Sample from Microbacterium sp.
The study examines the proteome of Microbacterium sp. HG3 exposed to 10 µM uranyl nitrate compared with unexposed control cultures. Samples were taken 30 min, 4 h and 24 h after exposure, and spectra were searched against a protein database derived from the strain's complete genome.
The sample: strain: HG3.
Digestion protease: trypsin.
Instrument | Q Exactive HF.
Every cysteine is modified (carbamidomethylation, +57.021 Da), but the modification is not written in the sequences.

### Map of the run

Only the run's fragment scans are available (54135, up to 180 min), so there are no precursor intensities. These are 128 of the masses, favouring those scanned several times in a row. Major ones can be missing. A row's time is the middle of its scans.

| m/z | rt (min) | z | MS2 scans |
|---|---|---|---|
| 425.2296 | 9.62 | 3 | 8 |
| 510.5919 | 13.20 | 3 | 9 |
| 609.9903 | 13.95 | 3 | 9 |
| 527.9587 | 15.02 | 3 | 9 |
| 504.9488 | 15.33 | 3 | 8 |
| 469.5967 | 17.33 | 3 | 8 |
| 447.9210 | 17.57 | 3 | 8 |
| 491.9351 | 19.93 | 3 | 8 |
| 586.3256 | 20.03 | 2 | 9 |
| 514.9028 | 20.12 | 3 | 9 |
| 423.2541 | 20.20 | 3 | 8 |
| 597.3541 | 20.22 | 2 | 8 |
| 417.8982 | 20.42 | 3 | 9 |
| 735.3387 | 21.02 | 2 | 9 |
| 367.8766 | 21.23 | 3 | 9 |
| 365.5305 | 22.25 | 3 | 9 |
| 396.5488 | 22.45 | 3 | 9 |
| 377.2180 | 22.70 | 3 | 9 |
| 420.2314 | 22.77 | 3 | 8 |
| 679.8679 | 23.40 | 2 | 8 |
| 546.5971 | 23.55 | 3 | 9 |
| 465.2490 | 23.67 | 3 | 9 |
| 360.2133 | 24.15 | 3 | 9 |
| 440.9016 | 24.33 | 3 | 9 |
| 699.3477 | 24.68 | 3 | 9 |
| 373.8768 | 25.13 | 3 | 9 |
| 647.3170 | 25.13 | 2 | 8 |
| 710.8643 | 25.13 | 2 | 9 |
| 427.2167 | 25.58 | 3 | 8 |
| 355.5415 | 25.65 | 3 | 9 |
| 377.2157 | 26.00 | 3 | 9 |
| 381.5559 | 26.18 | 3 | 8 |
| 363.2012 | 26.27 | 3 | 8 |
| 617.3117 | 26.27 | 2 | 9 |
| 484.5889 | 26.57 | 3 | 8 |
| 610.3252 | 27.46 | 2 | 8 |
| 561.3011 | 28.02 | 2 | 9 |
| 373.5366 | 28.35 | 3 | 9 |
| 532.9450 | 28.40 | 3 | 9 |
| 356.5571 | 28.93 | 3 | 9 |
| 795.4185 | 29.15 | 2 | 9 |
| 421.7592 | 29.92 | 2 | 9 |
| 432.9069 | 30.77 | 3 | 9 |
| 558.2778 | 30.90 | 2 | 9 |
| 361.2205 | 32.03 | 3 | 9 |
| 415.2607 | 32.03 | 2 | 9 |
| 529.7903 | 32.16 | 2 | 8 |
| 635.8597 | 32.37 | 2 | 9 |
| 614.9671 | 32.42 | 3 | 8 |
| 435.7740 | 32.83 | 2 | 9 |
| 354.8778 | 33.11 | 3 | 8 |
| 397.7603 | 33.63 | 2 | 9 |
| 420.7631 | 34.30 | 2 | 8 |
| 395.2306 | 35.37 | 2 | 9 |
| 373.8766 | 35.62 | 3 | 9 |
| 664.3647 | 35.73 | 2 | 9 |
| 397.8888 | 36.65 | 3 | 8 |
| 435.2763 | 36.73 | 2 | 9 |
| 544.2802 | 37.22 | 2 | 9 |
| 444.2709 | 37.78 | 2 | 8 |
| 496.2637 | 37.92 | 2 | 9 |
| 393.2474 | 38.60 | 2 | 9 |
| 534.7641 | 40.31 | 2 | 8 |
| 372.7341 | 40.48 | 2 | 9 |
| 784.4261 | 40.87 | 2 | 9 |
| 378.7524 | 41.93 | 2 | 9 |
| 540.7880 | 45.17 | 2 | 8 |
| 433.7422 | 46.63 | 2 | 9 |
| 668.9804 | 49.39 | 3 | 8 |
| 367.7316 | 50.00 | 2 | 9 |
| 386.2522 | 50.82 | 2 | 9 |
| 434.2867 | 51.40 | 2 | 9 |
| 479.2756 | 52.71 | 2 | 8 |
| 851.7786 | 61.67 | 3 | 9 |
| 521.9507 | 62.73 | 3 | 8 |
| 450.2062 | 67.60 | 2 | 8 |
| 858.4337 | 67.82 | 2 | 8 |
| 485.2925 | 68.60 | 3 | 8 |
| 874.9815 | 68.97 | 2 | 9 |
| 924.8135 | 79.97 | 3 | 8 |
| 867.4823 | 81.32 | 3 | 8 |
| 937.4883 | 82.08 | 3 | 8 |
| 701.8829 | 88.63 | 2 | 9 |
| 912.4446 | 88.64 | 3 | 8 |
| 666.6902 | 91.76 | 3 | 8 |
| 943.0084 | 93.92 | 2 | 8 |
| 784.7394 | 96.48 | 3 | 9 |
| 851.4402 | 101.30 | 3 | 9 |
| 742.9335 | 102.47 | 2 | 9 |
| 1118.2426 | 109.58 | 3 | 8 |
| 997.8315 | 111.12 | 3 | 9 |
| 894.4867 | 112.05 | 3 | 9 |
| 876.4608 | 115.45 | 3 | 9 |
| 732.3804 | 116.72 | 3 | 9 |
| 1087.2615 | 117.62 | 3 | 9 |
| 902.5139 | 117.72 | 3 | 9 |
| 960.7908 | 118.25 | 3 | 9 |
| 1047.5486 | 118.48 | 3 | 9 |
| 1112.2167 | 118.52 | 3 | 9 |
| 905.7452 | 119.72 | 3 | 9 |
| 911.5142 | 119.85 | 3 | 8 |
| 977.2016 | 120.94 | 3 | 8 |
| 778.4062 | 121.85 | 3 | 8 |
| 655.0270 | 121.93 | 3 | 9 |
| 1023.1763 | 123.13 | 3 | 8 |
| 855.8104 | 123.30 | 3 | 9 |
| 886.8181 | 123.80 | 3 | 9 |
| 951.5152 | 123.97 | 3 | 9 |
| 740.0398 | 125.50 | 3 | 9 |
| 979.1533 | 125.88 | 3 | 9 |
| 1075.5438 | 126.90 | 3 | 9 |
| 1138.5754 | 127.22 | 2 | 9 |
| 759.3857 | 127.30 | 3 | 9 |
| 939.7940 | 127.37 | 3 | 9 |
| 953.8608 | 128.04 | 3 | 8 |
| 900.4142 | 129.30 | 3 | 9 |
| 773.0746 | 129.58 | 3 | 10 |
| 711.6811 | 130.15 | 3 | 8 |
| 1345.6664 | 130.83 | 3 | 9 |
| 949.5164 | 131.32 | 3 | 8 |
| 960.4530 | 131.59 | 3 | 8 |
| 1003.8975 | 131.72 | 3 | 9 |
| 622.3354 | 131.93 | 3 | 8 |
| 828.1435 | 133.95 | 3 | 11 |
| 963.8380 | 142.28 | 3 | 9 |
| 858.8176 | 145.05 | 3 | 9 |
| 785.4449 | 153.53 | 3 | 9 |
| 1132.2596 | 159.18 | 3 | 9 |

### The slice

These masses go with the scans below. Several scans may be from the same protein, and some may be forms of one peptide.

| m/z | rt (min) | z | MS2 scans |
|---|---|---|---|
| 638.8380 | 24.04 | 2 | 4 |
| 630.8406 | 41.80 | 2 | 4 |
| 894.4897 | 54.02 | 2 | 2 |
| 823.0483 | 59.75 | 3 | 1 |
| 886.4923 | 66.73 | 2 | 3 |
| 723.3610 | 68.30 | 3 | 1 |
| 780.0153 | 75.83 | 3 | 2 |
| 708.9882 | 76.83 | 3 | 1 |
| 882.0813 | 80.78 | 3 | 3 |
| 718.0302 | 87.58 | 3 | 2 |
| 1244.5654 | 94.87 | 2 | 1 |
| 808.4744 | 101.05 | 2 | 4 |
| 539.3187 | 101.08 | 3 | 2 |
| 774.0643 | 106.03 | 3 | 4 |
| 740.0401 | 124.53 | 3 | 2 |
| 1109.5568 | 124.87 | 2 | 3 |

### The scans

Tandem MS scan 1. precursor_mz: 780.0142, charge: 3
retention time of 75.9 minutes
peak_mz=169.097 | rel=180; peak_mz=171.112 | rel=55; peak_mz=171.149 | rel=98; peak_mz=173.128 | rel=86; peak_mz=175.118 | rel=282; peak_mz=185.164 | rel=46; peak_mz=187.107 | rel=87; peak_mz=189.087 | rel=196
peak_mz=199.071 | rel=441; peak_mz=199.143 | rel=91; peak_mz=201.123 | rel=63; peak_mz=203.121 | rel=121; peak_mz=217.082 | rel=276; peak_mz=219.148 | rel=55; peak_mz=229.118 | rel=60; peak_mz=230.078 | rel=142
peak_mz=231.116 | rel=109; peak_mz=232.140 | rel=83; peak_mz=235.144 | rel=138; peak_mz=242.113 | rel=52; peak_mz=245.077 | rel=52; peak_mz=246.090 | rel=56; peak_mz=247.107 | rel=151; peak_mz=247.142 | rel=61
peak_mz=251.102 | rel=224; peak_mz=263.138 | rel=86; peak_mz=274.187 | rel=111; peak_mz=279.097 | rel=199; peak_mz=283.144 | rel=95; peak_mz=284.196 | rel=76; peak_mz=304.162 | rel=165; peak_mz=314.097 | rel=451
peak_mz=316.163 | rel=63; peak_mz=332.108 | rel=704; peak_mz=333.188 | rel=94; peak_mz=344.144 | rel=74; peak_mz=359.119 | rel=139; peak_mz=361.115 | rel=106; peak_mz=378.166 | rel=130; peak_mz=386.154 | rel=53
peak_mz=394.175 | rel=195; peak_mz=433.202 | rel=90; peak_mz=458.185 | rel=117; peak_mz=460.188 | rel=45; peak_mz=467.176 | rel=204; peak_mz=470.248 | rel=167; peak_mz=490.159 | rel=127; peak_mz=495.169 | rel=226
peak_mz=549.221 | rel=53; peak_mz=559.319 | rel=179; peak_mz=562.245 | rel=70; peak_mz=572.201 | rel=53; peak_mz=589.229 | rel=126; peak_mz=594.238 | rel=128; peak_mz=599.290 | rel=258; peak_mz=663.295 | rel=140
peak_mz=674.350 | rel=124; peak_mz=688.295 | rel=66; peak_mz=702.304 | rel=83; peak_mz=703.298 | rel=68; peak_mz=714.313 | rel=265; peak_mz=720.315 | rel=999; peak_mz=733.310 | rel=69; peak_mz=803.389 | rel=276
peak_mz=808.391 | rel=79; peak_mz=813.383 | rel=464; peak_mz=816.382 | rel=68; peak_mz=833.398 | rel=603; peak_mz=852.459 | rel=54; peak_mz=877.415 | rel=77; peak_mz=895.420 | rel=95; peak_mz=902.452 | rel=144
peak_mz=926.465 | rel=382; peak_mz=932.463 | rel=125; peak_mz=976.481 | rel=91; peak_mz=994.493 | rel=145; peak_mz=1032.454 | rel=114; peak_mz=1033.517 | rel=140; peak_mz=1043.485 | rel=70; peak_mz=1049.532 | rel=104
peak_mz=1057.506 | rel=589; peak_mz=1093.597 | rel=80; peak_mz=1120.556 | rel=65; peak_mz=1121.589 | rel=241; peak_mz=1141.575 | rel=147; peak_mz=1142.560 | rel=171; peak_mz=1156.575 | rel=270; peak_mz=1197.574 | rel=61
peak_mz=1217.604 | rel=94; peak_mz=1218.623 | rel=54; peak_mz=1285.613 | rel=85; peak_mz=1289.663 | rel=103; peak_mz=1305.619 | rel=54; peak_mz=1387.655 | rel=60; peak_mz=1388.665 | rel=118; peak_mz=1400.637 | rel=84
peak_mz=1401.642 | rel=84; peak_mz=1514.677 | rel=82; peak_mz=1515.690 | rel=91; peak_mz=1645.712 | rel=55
Proposed peptide: DTDYVVMNDEVMIVDEHTGR [almost certain]
Peak labels: y(1)+ = 175.118, a(2)+ = 189.087, b(2)-H2O+ = 199.071, b(2)+ = 217.082, y(2)+ = 232.140, b(3)-H2O+ = 314.097, y(3)-NH3+ = 316.163, b(3)+ = 332.108, y(3)+ = 333.188, int DEV = 344.144, int NDE = 359.119, int MND = 361.115, int DYV = 378.166, int NDEV = 458.185, int VMND = 460.188, a(4)+ = 467.176, y(4)+ = 470.248, int MNDE = 490.159, b(4)+ = 495.169, b(5)+ = 594.238, y(5)+ = 599.290, y(6)+ = 714.313, y(7)+ = 813.383, y(8)+ = 926.465, y(9)+ = 1057.506, y(10)+ = 1156.575, y(11)+ = 1285.613, y(12)+ = 1400.637, y(12)+ isotope = 1401.642, y(13)+ = 1514.677, y(13)+ isotope = 1515.690, y(14)+ = 1645.712
Likely also present: VSGDLQHASVFYTVLGTEEER/3 at m/z 779.71, with b(2)+ = 187.107, y(2)+ = 304.162, y(3)+ = 433.202, y(4)+ = 562.245, y(5)+ = 663.295, y(6)+ = 720.315, b(8)+ = 808.391, y(7)+ = 833.398, b(9)+ = 895.420, y(8)+ = 932.463, b(10)+ = 994.493, y(9)+ = 1033.517

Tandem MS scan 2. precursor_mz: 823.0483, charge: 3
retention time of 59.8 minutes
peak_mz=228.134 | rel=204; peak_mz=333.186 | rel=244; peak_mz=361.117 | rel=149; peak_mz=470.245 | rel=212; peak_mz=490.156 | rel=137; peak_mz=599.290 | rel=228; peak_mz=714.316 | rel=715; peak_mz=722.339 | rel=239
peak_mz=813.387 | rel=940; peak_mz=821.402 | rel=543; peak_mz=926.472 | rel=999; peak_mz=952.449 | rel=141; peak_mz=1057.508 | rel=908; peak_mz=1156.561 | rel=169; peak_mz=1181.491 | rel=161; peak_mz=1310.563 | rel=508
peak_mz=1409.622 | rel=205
Proposed peptide: KDTDYVVMNDEVMIVDEHTGR selected as M+1 [almost certain]
Peak labels: y(3)+ = 333.186, int MND = 361.117, y(4)+ = 470.245, int MNDE = 490.156, y(5)+ = 599.290, y(6)+ = 714.316, b(6)+ = 722.339, y(7)+ = 813.387, b(7)+ = 821.402, y(8)+ = 926.472, b(8)+ = 952.449, y(9)+ = 1057.508, y(10)+ = 1156.561, b(10)+ = 1181.491, b(11)+ = 1310.563, b(12)+ = 1409.622

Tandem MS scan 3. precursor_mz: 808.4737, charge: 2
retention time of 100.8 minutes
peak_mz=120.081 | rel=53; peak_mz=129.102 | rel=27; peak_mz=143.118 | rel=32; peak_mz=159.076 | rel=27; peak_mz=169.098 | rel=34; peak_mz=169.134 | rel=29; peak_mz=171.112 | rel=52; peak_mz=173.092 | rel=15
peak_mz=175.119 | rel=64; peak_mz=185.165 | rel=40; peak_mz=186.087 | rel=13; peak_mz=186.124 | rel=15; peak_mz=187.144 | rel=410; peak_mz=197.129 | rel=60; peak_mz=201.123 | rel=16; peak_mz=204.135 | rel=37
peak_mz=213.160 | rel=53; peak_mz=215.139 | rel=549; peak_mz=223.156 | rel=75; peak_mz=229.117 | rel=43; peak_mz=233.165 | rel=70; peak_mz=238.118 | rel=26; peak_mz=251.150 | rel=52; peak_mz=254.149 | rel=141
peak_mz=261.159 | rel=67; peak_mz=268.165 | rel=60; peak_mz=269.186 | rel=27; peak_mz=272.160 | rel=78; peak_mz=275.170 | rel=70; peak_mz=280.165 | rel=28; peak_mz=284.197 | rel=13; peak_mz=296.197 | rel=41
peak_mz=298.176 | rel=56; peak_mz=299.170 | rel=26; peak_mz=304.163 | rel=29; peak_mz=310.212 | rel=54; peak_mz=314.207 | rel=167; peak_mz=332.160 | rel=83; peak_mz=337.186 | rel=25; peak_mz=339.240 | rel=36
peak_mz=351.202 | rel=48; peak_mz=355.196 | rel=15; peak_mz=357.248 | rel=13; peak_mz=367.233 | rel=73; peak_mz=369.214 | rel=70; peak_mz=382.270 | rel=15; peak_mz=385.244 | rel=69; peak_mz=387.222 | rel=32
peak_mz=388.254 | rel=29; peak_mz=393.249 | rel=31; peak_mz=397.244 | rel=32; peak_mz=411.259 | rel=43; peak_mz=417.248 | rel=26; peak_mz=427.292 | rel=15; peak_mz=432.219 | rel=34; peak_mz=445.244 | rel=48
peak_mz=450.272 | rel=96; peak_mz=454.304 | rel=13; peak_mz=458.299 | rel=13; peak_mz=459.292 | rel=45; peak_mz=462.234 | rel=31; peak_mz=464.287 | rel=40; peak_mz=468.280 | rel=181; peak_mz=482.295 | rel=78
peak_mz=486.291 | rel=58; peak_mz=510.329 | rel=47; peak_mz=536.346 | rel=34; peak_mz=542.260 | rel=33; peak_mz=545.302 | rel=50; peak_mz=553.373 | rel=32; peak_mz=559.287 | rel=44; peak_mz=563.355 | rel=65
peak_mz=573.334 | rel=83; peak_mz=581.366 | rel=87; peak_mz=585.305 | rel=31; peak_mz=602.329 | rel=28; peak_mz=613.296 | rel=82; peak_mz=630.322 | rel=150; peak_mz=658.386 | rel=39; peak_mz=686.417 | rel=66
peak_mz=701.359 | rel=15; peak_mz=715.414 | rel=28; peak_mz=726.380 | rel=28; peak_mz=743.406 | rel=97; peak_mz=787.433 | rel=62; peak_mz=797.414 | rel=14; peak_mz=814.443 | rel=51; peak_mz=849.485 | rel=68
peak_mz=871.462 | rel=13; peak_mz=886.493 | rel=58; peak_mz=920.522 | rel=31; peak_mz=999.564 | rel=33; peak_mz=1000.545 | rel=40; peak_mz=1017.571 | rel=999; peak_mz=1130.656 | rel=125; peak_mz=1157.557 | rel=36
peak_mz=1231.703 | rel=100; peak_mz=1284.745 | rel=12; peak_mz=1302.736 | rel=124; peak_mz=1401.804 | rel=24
Proposed peptide: TLVATLPAYLNAIAGK [almost certain]
Peak labels: y(1)-H2O+ = 129.102, int VA-CO = 143.118, int PA = 169.098, int VA = 171.112, int AT = 173.092, int LV-CO = 185.165, int NA = 186.087, y(2)-H2O+ = 186.124, a(2)+ = 187.144, b(2)-H2O+ = 197.129, y(2)+ = 204.135, int LV = 213.160, b(2)+ = 215.139, int VAT-H2O = 254.149, int VAT = 272.160, y(3)+ = 275.170, int LVA = 284.197, b(3)-H2O+ = 296.197, int LNA = 299.170, b(3)+ = 314.207, int PAY = 332.160, a(4)+ = 357.248, b(4)-H2O+ = 367.233, b(4)+ = 385.244, y(4)+ = 388.254, int LPAY = 445.244, a(5)+ = 458.299, y(5)+ = 459.292, int AYLN = 462.234, b(5)-H2O+ = 468.280, b(5)+ = 486.291, int PAYLN = 559.287, y(6)+ = 573.334, b(6)-H2O+ = 581.366, int PAYLNA = 630.322, y(7)+ = 686.417, y(8)+ = 849.485, y(9)+ = 920.522, y(10)-NH3+ = 1000.545, y(10)+ = 1017.571, y(11)+ = 1130.656, y(12)+ = 1231.703, y(13)+ = 1302.736, y(14)+ = 1401.804

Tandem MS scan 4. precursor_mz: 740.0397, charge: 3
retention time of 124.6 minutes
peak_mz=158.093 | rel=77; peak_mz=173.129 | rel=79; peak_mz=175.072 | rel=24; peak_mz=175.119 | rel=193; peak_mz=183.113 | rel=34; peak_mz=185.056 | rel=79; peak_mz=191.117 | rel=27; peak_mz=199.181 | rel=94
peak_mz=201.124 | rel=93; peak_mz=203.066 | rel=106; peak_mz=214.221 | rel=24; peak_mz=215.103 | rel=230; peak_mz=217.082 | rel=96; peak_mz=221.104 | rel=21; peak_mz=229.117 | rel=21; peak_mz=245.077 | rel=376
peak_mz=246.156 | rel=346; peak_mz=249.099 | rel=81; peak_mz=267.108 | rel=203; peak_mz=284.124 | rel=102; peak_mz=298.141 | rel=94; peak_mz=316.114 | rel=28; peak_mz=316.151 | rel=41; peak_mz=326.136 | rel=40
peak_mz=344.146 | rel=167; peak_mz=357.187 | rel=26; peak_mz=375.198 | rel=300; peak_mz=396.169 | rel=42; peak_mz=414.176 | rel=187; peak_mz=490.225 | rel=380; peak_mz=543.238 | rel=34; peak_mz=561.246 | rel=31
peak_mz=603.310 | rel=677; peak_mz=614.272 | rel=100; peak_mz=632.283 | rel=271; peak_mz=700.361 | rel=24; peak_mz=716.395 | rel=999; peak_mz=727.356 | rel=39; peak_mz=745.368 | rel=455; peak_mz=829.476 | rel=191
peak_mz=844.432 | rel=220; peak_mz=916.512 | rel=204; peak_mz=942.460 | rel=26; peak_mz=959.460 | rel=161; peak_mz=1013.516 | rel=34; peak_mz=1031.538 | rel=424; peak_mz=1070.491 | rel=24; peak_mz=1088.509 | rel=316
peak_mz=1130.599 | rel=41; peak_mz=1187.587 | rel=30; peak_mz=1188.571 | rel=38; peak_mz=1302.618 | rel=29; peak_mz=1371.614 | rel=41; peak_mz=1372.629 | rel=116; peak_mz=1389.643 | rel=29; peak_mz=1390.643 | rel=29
Proposed peptide: EHFFAIVDEVDSILIDEAR [almost certain]
Peak labels: y(1)-NH3+ = 158.093, int SI-CO = 173.129, int DS-CO = 175.072, y(1)+ = 175.119, int SI-H2O = 183.113, int DS-H2O = 185.056, int SI = 201.124, int DS = 203.066, int VD = 215.103, int DE-CO = 217.082, int EV = 229.117, int DE = 245.077, y(2)+ = 246.156, b(2)-H2O+ = 249.099, b(2)+ = 267.108, int DSI-H2O = 298.141, int DEA = 316.114, int DSI = 316.151, int VDE-H2O = 326.136, int VDE = 344.146, y(3)-H2O+ = 357.187, y(3)+ = 375.198, b(3)-H2O+ = 396.169, b(3)+ = 414.176, y(4)+ = 490.225, b(4)-H2O+ = 543.238, b(4)+ = 561.246, y(5)+ = 603.310, b(5)-H2O+ = 614.272, b(5)+ = 632.283, y(6)+ = 716.395, b(6)-H2O+ = 727.356, b(6)+ = 745.368, y(7)+ = 829.476, b(7)+ = 844.432, y(8)+ = 916.512, b(8)+ = 959.460, y(9)-H2O+ = 1013.516, y(9)+ = 1031.538, b(9)-H2O+ = 1070.491, b(9)+ = 1088.509, y(10)+ = 1130.599, b(12)-H2O+ = 1371.614, b(12)+ = 1389.643, b(12)+ isotope = 1390.643

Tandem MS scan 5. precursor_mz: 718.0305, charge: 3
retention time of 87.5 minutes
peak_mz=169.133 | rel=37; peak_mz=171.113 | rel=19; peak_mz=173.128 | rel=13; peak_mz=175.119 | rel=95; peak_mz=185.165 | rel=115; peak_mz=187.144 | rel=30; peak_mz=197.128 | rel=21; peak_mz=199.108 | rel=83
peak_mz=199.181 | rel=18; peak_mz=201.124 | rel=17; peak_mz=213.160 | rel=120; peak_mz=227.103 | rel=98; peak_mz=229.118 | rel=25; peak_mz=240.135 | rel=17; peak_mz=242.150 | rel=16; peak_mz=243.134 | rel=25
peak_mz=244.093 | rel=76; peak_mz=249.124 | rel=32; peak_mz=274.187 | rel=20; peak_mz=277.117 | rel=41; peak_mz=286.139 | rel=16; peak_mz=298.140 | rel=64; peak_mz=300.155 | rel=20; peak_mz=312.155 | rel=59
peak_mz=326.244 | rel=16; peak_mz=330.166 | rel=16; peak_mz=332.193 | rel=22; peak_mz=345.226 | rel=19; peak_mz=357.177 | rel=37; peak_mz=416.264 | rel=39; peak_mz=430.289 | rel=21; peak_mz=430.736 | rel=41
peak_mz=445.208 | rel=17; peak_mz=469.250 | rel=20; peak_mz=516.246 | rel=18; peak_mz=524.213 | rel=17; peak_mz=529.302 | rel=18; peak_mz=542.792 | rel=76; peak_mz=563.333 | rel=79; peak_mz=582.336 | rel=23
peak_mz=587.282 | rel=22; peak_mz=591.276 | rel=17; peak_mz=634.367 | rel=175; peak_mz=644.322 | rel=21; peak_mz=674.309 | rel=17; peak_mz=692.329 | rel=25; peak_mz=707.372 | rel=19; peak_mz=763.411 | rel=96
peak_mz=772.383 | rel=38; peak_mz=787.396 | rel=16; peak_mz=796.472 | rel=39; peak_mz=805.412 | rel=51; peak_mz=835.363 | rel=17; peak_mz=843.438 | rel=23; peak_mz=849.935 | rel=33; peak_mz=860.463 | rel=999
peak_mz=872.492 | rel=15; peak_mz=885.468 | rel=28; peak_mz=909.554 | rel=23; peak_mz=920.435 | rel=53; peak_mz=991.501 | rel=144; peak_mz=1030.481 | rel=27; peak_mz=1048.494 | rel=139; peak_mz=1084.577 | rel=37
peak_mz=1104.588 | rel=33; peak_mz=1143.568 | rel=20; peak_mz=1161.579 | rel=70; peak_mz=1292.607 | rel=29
Proposed peptide: FEKGETLDQLMPEAFAAVR [almost certain]
Peak labels: int AV = 171.113, y(1)+ = 175.119, int PE-CO = 199.108, int LD-CO = 201.124, int PE = 227.103, int LD = 229.118, int QL = 242.150, int DQ = 244.093, a(2)+ = 249.124, y(2)+ = 274.187, b(2)+ = 277.117, int PEA = 298.140, int TLD-H2O = 312.155, int TLD = 330.166, y(3)+ = 345.226, int LDQ = 357.177, y(4)+ = 416.264, y(8)++ = 430.736, b(4)-NH3+ = 445.208, int PEAFA = 516.246, y(5)+ = 563.333, int PEAFAA = 587.282, b(5)+ = 591.276, y(6)+ = 634.367, b(6)-H2O+ = 674.309, b(6)+ = 692.329, y(7)+ = 763.411, b(7)-H2O+ = 787.396, b(7)+ = 805.412, y(8)-NH3+ = 843.438, y(8)+ = 860.463, b(8)+ = 920.435, y(9)+ = 991.501, b(9)-H2O+ = 1030.481, b(9)+ = 1048.494, y(10)+ = 1104.588, b(10)-H2O+ = 1143.568, b(10)+ = 1161.579, b(11)+ = 1292.607

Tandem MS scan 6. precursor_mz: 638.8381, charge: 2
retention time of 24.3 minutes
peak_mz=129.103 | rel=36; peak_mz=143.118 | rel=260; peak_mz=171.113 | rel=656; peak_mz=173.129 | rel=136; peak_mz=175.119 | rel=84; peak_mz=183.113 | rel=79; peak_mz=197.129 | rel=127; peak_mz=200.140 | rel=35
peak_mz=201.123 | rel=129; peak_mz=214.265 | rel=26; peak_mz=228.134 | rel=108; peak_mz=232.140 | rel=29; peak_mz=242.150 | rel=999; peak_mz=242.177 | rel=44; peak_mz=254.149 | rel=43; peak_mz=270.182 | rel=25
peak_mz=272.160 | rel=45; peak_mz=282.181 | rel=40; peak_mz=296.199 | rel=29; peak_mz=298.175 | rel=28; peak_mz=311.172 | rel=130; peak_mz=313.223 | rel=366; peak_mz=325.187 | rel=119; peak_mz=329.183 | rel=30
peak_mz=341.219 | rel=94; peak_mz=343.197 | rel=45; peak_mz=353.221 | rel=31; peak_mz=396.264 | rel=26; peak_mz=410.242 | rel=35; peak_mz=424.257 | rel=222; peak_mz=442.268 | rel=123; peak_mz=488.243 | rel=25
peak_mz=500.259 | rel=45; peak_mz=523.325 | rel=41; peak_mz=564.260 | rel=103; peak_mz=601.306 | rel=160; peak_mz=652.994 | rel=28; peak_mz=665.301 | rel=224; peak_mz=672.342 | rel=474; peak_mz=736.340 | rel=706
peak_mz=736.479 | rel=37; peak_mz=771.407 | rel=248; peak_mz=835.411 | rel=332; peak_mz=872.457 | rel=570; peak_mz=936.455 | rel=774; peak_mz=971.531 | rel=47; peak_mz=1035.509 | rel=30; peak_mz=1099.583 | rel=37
Proposed peptide: LGAVTVATNM[Oxidation]AGR [almost certain]
Peak labels: a(2)+ = 143.118, b(2)+ = 171.113, int VT-CO = 173.129, y(1)+ = 175.119, int VT-H2O = 183.113, int VT = 201.123, int GAV = 228.134, y(2)+ = 232.140, b(3)+ = 242.150, int AVT-H2O = 254.149, int AVT = 272.160, a(4)+ = 313.223, int GAVT = 329.183, b(4)+ = 341.219, b(5)-H2O+ = 424.257, b(5)+ = 442.268, y(5)-CH4SO+ = 500.259, b(6)-H2O+ = 523.325, y(5)+ = 564.260, y(6)-CH4SO+ = 601.306, y(6)+ = 665.301, y(7)-CH4SO+ = 672.342, y(7)+ = 736.340, y(8)-CH4SO+ = 771.407, y(8)+ = 835.411, y(9)-CH4SO+ = 872.457, y(9)+ = 936.455, y(10)-CH4SO+ = 971.531, y(12)-CH4SO+ = 1099.583

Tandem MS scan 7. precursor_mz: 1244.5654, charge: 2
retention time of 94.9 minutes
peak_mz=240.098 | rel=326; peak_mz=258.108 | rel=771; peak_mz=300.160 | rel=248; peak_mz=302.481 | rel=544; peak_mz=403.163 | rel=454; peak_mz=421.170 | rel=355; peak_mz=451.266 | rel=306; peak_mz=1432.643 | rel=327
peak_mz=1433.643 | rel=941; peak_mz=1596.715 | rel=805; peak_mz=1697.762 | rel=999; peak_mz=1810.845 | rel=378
Proposed peptide: EQYAADITYGTNN[Deamidated]EFGFDYLR [about even]; alternatively EQYAADITYGTN[Deamidated]NEFGFDYLR [less likely]
Peak labels under the best match: b(2)-H2O+ = 240.098, b(2)+ = 258.108, int ADI = 300.160, b(3)-H2O+ = 403.163, b(3)+ = 421.170, y(3)+ = 451.266, y(12)+ = 1433.643, y(13)+ = 1596.715, y(14)+ = 1697.762, y(15)+ = 1810.845

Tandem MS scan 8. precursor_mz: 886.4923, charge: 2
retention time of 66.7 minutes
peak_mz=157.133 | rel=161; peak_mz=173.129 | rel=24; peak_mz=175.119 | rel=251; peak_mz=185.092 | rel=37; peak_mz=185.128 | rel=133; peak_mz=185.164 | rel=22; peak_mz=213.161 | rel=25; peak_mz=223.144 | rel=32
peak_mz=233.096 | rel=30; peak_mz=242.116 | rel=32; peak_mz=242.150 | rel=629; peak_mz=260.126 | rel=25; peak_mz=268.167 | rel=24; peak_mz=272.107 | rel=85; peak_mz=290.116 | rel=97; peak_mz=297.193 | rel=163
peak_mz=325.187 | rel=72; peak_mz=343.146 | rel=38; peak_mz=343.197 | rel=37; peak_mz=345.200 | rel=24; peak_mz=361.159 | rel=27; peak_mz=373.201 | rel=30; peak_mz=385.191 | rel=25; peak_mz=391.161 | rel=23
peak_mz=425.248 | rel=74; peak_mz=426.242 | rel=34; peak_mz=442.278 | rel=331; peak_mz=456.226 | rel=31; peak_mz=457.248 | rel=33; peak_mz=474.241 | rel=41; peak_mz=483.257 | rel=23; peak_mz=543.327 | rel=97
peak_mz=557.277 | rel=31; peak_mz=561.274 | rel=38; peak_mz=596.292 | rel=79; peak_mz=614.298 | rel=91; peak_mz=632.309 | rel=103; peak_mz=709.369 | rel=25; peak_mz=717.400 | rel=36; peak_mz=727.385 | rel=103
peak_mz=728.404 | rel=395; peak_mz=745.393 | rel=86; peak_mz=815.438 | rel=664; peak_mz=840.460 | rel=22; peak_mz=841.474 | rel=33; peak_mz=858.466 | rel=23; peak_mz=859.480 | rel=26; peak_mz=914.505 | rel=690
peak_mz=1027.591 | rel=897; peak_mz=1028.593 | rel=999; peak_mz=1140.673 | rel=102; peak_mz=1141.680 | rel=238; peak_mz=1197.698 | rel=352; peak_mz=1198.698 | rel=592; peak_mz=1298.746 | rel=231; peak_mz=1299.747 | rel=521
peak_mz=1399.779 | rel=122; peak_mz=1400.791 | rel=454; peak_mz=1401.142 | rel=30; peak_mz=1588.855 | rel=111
Proposed peptide: ALGMTTGIIVSGQTPAVR [almost certain]
Peak labels: a(2)+ = 157.133, y(1)+ = 175.119, b(2)+ = 185.128, int IV-CO = 185.164, int IV = 213.161, int MT = 233.096, int TTG-H2O = 242.116, b(3)+ = 242.150, int TTG = 260.126, int PAV = 268.167, int GMT-H2O = 272.107, int GMT = 290.116, y(4)-NH3+ = 425.248, y(4)+ = 442.278, b(5)-H2O+ = 456.226, b(5)+ = 474.241, y(5)+ = 543.327, b(6)-H2O+ = 557.277, b(7)-H2O+ = 614.298, b(7)+ = 632.309, a(8)+ = 717.400, b(8)-H2O+ = 727.385, y(7)+ = 728.404, b(8)+ = 745.393, y(8)+ = 815.438, b(9)-H2O+ = 840.460, y(9)+ = 914.505, y(10)+ = 1027.591, y(10)+ isotope = 1028.593, y(11)+ = 1140.673, y(12)+ = 1197.698, y(13)+ = 1298.746, y(14)+ = 1399.779

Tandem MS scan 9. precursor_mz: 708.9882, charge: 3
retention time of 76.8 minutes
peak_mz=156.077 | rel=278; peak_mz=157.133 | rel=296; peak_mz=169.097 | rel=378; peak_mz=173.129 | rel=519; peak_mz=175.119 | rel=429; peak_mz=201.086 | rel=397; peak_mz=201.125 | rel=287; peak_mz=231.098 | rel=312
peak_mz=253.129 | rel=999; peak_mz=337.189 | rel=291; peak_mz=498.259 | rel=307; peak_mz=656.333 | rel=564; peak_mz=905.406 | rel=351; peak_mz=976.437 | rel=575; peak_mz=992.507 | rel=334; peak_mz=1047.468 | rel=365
Proposed peptide: LSGMTGTAETEAAEFMSTYK [highly likely]
Peak labels: a(2)+ = 173.129, b(2)+ = 201.125, y(4)+ = 498.259, y(7)+ = 905.406, y(8)+ = 976.437, y(9)+ = 1047.468

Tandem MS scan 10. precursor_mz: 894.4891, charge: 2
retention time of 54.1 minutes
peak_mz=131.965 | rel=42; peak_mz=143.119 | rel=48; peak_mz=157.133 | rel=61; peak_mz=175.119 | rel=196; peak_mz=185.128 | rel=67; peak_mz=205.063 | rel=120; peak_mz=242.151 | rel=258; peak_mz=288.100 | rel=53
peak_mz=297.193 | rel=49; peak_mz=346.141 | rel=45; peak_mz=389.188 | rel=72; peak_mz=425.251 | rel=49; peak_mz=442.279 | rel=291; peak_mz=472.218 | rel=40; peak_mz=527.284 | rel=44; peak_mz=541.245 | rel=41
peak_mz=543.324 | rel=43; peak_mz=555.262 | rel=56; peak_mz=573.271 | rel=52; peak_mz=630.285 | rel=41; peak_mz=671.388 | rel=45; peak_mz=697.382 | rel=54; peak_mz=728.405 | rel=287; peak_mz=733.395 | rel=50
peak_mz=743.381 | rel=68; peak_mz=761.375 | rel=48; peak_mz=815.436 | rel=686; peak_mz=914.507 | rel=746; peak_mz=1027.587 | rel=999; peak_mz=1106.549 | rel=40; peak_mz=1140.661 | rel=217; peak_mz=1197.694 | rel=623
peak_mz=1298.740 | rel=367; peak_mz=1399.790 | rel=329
Relative to scan 8, this peptide measures about 15.99 Da heavier. Shared peaks include that scan's y(7)+, y(8)+, y(9)+, y(10)+, y(11)+, y(12)+, y(13)+ and y(14)+. Shifted by that mass: scan 8's b(8)+ to 761.375.
Proposed peptide: ALGM[Oxidation]TTGIIVSGQTPAVR [almost certain]
Peak labels: a(2)+ = 157.133, y(1)+ = 175.119, b(2)+ = 185.128, int GM[Oxidation] = 205.063, b(3)+ = 242.151, b(4)+ = 389.188, y(4)-NH3+ = 425.251, y(4)+ = 442.279, b(5)-H2O+ = 472.218, b(6)-CH4SO+ = 527.284, y(5)+ = 543.324, b(6)-H2O+ = 573.271, b(7)-H2O+ = 630.285, y(6)+ = 671.388, y(7)+ = 728.405, a(8)+ = 733.395, b(8)-H2O+ = 743.381, b(8)+ = 761.375, y(8)+ = 815.436, y(9)+ = 914.507, y(10)+ = 1027.587, y(11)+ = 1140.661, y(12)+ = 1197.694, y(13)+ = 1298.740, y(14)+ = 1399.790

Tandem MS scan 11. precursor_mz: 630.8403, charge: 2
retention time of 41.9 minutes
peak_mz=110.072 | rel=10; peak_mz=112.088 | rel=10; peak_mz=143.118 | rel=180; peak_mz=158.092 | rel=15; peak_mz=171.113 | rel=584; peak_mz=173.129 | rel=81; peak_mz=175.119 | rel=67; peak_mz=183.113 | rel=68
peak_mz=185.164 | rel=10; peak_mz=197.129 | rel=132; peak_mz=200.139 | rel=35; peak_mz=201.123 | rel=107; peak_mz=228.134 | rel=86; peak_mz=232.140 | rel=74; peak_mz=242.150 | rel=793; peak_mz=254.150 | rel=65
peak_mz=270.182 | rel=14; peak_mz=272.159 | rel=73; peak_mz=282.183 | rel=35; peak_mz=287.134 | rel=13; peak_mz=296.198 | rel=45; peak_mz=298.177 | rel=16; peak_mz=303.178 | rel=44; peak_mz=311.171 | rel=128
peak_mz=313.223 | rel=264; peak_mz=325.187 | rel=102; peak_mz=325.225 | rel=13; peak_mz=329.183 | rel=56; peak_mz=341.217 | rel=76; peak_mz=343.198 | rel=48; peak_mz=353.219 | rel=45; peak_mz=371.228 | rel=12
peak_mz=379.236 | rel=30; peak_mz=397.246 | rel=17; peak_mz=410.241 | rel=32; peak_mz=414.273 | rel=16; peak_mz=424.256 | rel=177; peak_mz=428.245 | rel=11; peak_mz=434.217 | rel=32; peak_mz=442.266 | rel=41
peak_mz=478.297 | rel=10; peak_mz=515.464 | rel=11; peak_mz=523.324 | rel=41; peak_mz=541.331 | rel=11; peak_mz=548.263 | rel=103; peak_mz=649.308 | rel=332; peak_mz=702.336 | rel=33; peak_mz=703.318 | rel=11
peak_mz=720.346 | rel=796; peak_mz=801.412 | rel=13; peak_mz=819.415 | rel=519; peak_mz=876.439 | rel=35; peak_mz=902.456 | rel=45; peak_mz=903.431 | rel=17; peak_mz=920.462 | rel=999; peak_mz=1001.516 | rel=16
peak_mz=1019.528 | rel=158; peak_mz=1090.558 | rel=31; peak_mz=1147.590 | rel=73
Relative to scan 6, this peptide measures about 16.00 Da lighter. The peaks in common include scan 6's b(2)+, b(3)+, b(4)+, b(5)+, y(1)+ and y(2)+. Moved by the same mass: scan 6's y(5)+ to 548.263, y(6)+ to 649.308, y(7)+ to 720.346, y(8)+ to 819.415, y(9)+ to 920.462.
Proposed peptide: LGAVTVATNMAGR [almost certain]
Peak labels: imm(R-NH3) = 112.088, a(2)+ = 143.118, y(1)-NH3+ = 158.092, b(2)+ = 171.113, int VT-CO = 173.129, y(1)+ = 175.119, int VT-H2O = 183.113, int VT = 201.123, int GAV = 228.134, y(2)+ = 232.140, b(3)+ = 242.150, int AVT-H2O = 254.150, int AVT = 272.159, int ATN = 287.134, y(3)+ = 303.178, a(4)+ = 313.223, int GAVT = 329.183, b(4)+ = 341.217, int AVTV = 371.228, a(5)+ = 414.273, b(5)-H2O+ = 424.256, y(4)+ = 434.217, b(5)+ = 442.266, b(6)-H2O+ = 523.324, b(6)+ = 541.331, y(5)+ = 548.263, y(6)+ = 649.308, y(7)-H2O+ = 702.336, y(7)-NH3+ = 703.318, y(7)+ = 720.346, y(8)+ = 819.415, y(9)-H2O+ = 902.456, y(9)-NH3+ = 903.431, y(9)+ = 920.462, y(10)-H2O+ = 1001.516, y(10)+ = 1019.528, y(11)+ = 1090.558, y(12)+ = 1147.590

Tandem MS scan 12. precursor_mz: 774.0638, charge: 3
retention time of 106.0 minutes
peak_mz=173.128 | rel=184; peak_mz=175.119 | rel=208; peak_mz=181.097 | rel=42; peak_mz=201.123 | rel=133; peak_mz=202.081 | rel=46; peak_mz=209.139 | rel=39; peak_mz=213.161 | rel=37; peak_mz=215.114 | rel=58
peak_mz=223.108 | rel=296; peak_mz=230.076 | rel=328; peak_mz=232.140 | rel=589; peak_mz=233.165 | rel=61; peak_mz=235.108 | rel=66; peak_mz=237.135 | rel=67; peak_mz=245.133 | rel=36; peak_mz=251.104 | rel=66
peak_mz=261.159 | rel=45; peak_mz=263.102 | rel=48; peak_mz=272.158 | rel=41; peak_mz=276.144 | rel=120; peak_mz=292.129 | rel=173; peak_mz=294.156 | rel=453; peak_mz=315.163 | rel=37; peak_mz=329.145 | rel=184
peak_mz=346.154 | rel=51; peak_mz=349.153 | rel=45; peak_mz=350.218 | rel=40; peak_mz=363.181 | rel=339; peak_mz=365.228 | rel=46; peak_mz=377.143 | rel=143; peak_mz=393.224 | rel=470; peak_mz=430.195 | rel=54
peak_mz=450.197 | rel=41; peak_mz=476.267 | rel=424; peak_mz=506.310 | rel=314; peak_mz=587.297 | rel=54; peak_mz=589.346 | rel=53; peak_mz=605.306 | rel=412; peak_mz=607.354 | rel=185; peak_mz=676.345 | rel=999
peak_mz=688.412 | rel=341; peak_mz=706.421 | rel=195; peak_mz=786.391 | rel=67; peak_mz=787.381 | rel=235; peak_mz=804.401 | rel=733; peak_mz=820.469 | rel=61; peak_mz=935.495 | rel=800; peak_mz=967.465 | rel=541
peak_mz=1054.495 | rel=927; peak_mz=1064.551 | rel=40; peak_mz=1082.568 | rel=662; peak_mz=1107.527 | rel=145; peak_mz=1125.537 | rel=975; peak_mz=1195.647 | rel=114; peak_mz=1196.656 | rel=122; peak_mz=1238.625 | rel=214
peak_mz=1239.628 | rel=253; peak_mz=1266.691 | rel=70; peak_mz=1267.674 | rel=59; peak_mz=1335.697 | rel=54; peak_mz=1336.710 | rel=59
Proposed peptide: GVHVITVNDFLASYQAELMGR [almost certain]
Peak labels: int TV-CO = 173.128, y(1)+ = 175.119, int TV = 201.123, int ND-CO = 202.081, int VH-CO = 209.139, int VI = 213.161, y(2)-NH3+ = 215.114, int SY-CO = 223.108, int ND = 230.076, y(2)+ = 232.140, int FL-CO = 233.165, int DF-CO = 235.108, int VH = 237.135, int LM = 245.133, int SY = 251.104, int FL = 261.159, int DF = 263.102, b(3)-H2O+ = 276.144, int YQ = 292.129, b(3)+ = 294.156, int VND = 329.145, y(3)-NH3+ = 346.154, int HVI = 350.218, y(3)+ = 363.181, a(4)+ = 365.228, int NDF = 377.143, b(4)+ = 393.224, int TVND = 430.195, int ASYQ = 450.197, y(4)+ = 476.267, b(5)+ = 506.310, y(5)-H2O+ = 587.297, b(6)-H2O+ = 589.346, y(5)+ = 605.306, b(6)+ = 607.354, y(6)+ = 676.345, b(7)-H2O+ = 688.412, b(7)+ = 706.421, y(7)-H2O+ = 786.391, y(7)-NH3+ = 787.381, y(7)+ = 804.401, b(8)+ = 820.469, b(9)+ = 935.495, y(8)+ = 967.465, y(9)+ = 1054.495, b(10)-H2O+ = 1064.551, b(10)+ = 1082.568, y(10)-H2O+ = 1107.527, y(10)+ = 1125.537, b(11)+ = 1195.647, b(11)+ isotope = 1196.656, y(11)+ = 1238.625, y(11)+ isotope = 1239.628, b(12)+ = 1266.691, b(13)-H2O+ = 1335.697, b(13)-H2O+ isotope = 1336.710

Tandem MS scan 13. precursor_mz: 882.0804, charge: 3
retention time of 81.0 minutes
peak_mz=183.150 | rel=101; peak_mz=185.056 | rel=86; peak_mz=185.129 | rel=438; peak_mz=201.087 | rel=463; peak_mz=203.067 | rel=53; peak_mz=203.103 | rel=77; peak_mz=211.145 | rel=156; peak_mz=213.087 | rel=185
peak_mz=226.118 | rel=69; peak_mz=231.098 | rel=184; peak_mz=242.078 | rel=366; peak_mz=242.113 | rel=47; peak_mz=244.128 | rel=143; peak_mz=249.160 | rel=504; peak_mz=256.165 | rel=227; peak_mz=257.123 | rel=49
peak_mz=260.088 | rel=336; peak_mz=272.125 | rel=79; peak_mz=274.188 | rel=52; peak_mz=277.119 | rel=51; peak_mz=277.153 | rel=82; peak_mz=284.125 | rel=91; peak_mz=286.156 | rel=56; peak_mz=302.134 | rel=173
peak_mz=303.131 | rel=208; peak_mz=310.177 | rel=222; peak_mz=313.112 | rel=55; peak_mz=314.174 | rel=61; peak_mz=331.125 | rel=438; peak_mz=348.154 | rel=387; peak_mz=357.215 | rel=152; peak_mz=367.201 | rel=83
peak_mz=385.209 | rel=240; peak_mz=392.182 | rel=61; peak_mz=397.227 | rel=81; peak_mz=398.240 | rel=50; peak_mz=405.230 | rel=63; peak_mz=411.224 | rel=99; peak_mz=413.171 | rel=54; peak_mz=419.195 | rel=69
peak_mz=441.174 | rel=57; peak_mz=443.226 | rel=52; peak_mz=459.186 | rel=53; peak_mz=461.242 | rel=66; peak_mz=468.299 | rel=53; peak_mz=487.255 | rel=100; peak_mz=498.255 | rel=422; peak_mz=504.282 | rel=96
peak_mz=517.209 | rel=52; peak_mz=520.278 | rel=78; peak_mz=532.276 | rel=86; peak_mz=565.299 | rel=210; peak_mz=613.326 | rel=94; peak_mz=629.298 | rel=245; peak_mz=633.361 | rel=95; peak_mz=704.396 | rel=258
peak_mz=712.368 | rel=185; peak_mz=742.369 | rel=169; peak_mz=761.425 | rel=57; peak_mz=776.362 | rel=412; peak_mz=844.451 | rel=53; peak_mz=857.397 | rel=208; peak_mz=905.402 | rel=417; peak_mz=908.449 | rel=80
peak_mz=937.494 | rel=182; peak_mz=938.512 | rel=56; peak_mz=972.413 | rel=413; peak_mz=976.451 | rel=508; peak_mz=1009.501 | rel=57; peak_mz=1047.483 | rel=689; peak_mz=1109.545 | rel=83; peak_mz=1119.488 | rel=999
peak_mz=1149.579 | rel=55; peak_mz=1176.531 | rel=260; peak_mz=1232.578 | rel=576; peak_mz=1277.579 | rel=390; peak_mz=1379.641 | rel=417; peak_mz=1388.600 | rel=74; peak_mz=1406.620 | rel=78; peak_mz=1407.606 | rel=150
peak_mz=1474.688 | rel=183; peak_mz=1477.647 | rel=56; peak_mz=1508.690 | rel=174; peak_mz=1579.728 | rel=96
Proposed peptide: LYDKLAGM[Oxidation]TGTAETEAAEFMSTYK [highly likely]; alternatively LYDKLSGMTGTAETEAAEFMSTYK [less likely]
Peak labels under the best match: a(2)+ = 249.160, int EAA = 272.125, b(2)+ = 277.153, int TAE-H2O = 284.125, int TAE = 302.134, y(2)+ = 310.177, int AEF = 348.154, int DKL = 357.215, b(3)+ = 392.182, y(3)+ = 411.224, int AAEF = 419.195, y(4)+ = 498.255, b(4)+ = 520.278, y(5)+ = 629.298, b(5)+ = 633.361, b(6)+ = 704.396, b(7)+ = 761.425, y(6)+ = 776.362, y(7)+ = 905.402, b(8)+ = 908.449, y(8)+ = 976.451, b(9)+ = 1009.501, y(9)+ = 1047.483, b(11)-H2O+ = 1149.579, y(10)+ = 1176.531, y(11)+ = 1277.579, y(12)-H2O+ = 1388.600, y(12)+ = 1406.620, y(13)+ = 1477.647, b(15)-H2O+ = 1579.728

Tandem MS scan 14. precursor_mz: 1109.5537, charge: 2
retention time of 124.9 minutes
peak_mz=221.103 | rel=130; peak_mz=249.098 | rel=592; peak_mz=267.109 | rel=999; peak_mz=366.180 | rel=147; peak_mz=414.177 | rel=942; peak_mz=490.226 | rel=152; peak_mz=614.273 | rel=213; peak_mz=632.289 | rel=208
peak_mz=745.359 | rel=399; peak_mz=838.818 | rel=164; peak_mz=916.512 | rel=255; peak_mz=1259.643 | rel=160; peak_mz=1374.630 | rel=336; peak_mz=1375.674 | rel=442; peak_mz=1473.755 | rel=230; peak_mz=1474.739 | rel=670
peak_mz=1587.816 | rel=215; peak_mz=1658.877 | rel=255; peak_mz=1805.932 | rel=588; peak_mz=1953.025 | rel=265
Same neutral mass as scan 4, in a different charge state and at about the same time. The peaks in common include that scan's b(2)+, b(3)+, b(5)+, b(6)+, y(4)+ and y(8)+.
Proposed peptide: EHFFAIVDEVDSILIDEAR [highly likely]
Peak labels: b(2)-H2O+ = 249.098, b(2)+ = 267.109, int FFA = 366.180, b(3)+ = 414.177, y(4)+ = 490.226, b(5)-H2O+ = 614.273, b(5)+ = 632.289, b(6)+ = 745.359, y(8)+ = 916.512, y(11)+ = 1259.643, y(13)+ = 1473.755

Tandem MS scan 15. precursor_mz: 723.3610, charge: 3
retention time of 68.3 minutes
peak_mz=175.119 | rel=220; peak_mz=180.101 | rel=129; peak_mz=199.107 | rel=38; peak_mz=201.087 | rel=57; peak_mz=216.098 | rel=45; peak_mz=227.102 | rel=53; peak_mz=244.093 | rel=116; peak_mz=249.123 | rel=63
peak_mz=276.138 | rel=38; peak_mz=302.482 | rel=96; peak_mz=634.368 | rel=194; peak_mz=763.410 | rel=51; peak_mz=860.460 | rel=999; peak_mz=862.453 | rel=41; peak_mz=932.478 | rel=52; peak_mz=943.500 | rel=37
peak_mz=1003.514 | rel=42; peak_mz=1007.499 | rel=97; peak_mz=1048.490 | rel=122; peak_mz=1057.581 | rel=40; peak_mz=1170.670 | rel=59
Relative to scan 5, this peptide measures about 15.99 Da heavier. Recurring here: scan 5's b(9)+, y(1)+, y(6)+, y(7)+ and y(8)+. Moved by the same mass: that scan's y(9)+ to 1007.499.
Proposed peptide: FEKGETLDQLM[Oxidation]PEAFAAVR [highly likely]
Peak labels: y(1)+ = 175.119, int PE-CO = 199.107, int EA = 201.087, int DQ-CO = 216.098, int PE = 227.102, int DQ = 244.093, a(2)+ = 249.123, y(6)+ = 634.368, y(7)+ = 763.410, y(8)+ = 860.460, y(9)-CH4SO+ = 943.500, y(9)+ = 1007.499, b(9)+ = 1048.490

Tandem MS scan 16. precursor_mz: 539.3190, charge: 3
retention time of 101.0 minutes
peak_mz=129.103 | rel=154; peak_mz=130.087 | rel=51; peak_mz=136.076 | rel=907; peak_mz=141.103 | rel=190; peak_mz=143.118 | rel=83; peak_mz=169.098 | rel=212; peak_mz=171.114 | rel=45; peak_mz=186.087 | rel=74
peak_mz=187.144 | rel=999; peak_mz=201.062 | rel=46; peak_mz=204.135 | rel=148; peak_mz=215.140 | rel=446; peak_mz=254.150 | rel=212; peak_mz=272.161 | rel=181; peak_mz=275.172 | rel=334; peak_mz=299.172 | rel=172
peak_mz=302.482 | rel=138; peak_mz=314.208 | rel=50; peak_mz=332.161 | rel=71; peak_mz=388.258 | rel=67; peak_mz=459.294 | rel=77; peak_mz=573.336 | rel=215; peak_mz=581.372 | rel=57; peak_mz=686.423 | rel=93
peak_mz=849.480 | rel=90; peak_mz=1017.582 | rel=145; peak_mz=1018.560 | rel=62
Same neutral mass as scan 3, in a different charge state and at about the same time. Shared peaks include scan 3's y(2)+, y(3)+, y(4)+, y(5)+, y(6)+, y(7)+, y(8)+ and y(10)+.
Proposed peptide: TLVATLPAYLNAIAGK [almost certain]
Peak labels: y(1)-H2O+ = 129.103, y(1)-NH3+ = 130.087, imm(Y) = 136.076, int PA-CO = 141.103, int VA-CO = 143.118, int PA = 169.098, int VA = 171.114, int NA = 186.087, a(2)+ = 187.144, y(2)+ = 204.135, b(2)+ = 215.140, int VAT-H2O = 254.150, int VAT = 272.161, y(3)+ = 275.172, int LNA = 299.172, b(3)+ = 314.208, int PAY = 332.161, y(4)+ = 388.258, y(5)+ = 459.294, y(6)+ = 573.336, b(6)-H2O+ = 581.372, y(7)+ = 686.423, y(8)+ = 849.480, y(10)+ = 1017.582

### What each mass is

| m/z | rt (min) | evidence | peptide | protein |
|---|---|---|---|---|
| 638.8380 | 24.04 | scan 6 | LGAVTVATNM[Oxidation]AGR | secA |
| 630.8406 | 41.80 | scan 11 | LGAVTVATNMAGR | secA |
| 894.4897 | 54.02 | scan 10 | ALGM[Oxidation]TTGIIVSGQTPAVR | secA |
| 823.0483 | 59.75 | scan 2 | KDTDYVVMNDEVMIVDEHTGR selected as M+1 | secA |
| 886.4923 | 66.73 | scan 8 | ALGMTTGIIVSGQTPAVR | secA |
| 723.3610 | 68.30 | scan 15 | FEKGETLDQLM[Oxidation]PEAFAAVR | secA |
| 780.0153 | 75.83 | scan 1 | DTDYVVMNDEVMIVDEHTGR | secA |
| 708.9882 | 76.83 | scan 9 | LSGMTGTAETEAAEFMSTYK | a variant or close relative of secA |
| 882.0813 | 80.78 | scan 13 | LYDKLAGM[Oxidation]TGTAETEAAEFMSTYK | secA |
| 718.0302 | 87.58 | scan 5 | FEKGETLDQLMPEAFAAVR | secA |
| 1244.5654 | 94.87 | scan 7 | EQYAADITYGTNN[Deamidated]EFGFDYLR (uncertain) | secA |
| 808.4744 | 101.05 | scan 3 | TLVATLPAYLNAIAGK | secA |
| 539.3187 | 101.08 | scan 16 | TLVATLPAYLNAIAGK | secA |
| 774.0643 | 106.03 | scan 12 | GVHVITVNDFLASYQAELMGR | secA |
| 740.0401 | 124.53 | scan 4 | EHFFAIVDEVDSILIDEAR | secA |
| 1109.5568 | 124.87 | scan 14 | EHFFAIVDEVDSILIDEAR | secA |

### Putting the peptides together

- Scans 1, 2, 3, 4, 5, 6, 7, 8, 9, 10, 11, 12, 13, 14, 15 and 16: 11 peptides of Protein translocase subunit SecA (secA, A0AAJ5V9M0, Microbacterium maritypicum) or of its close relatives.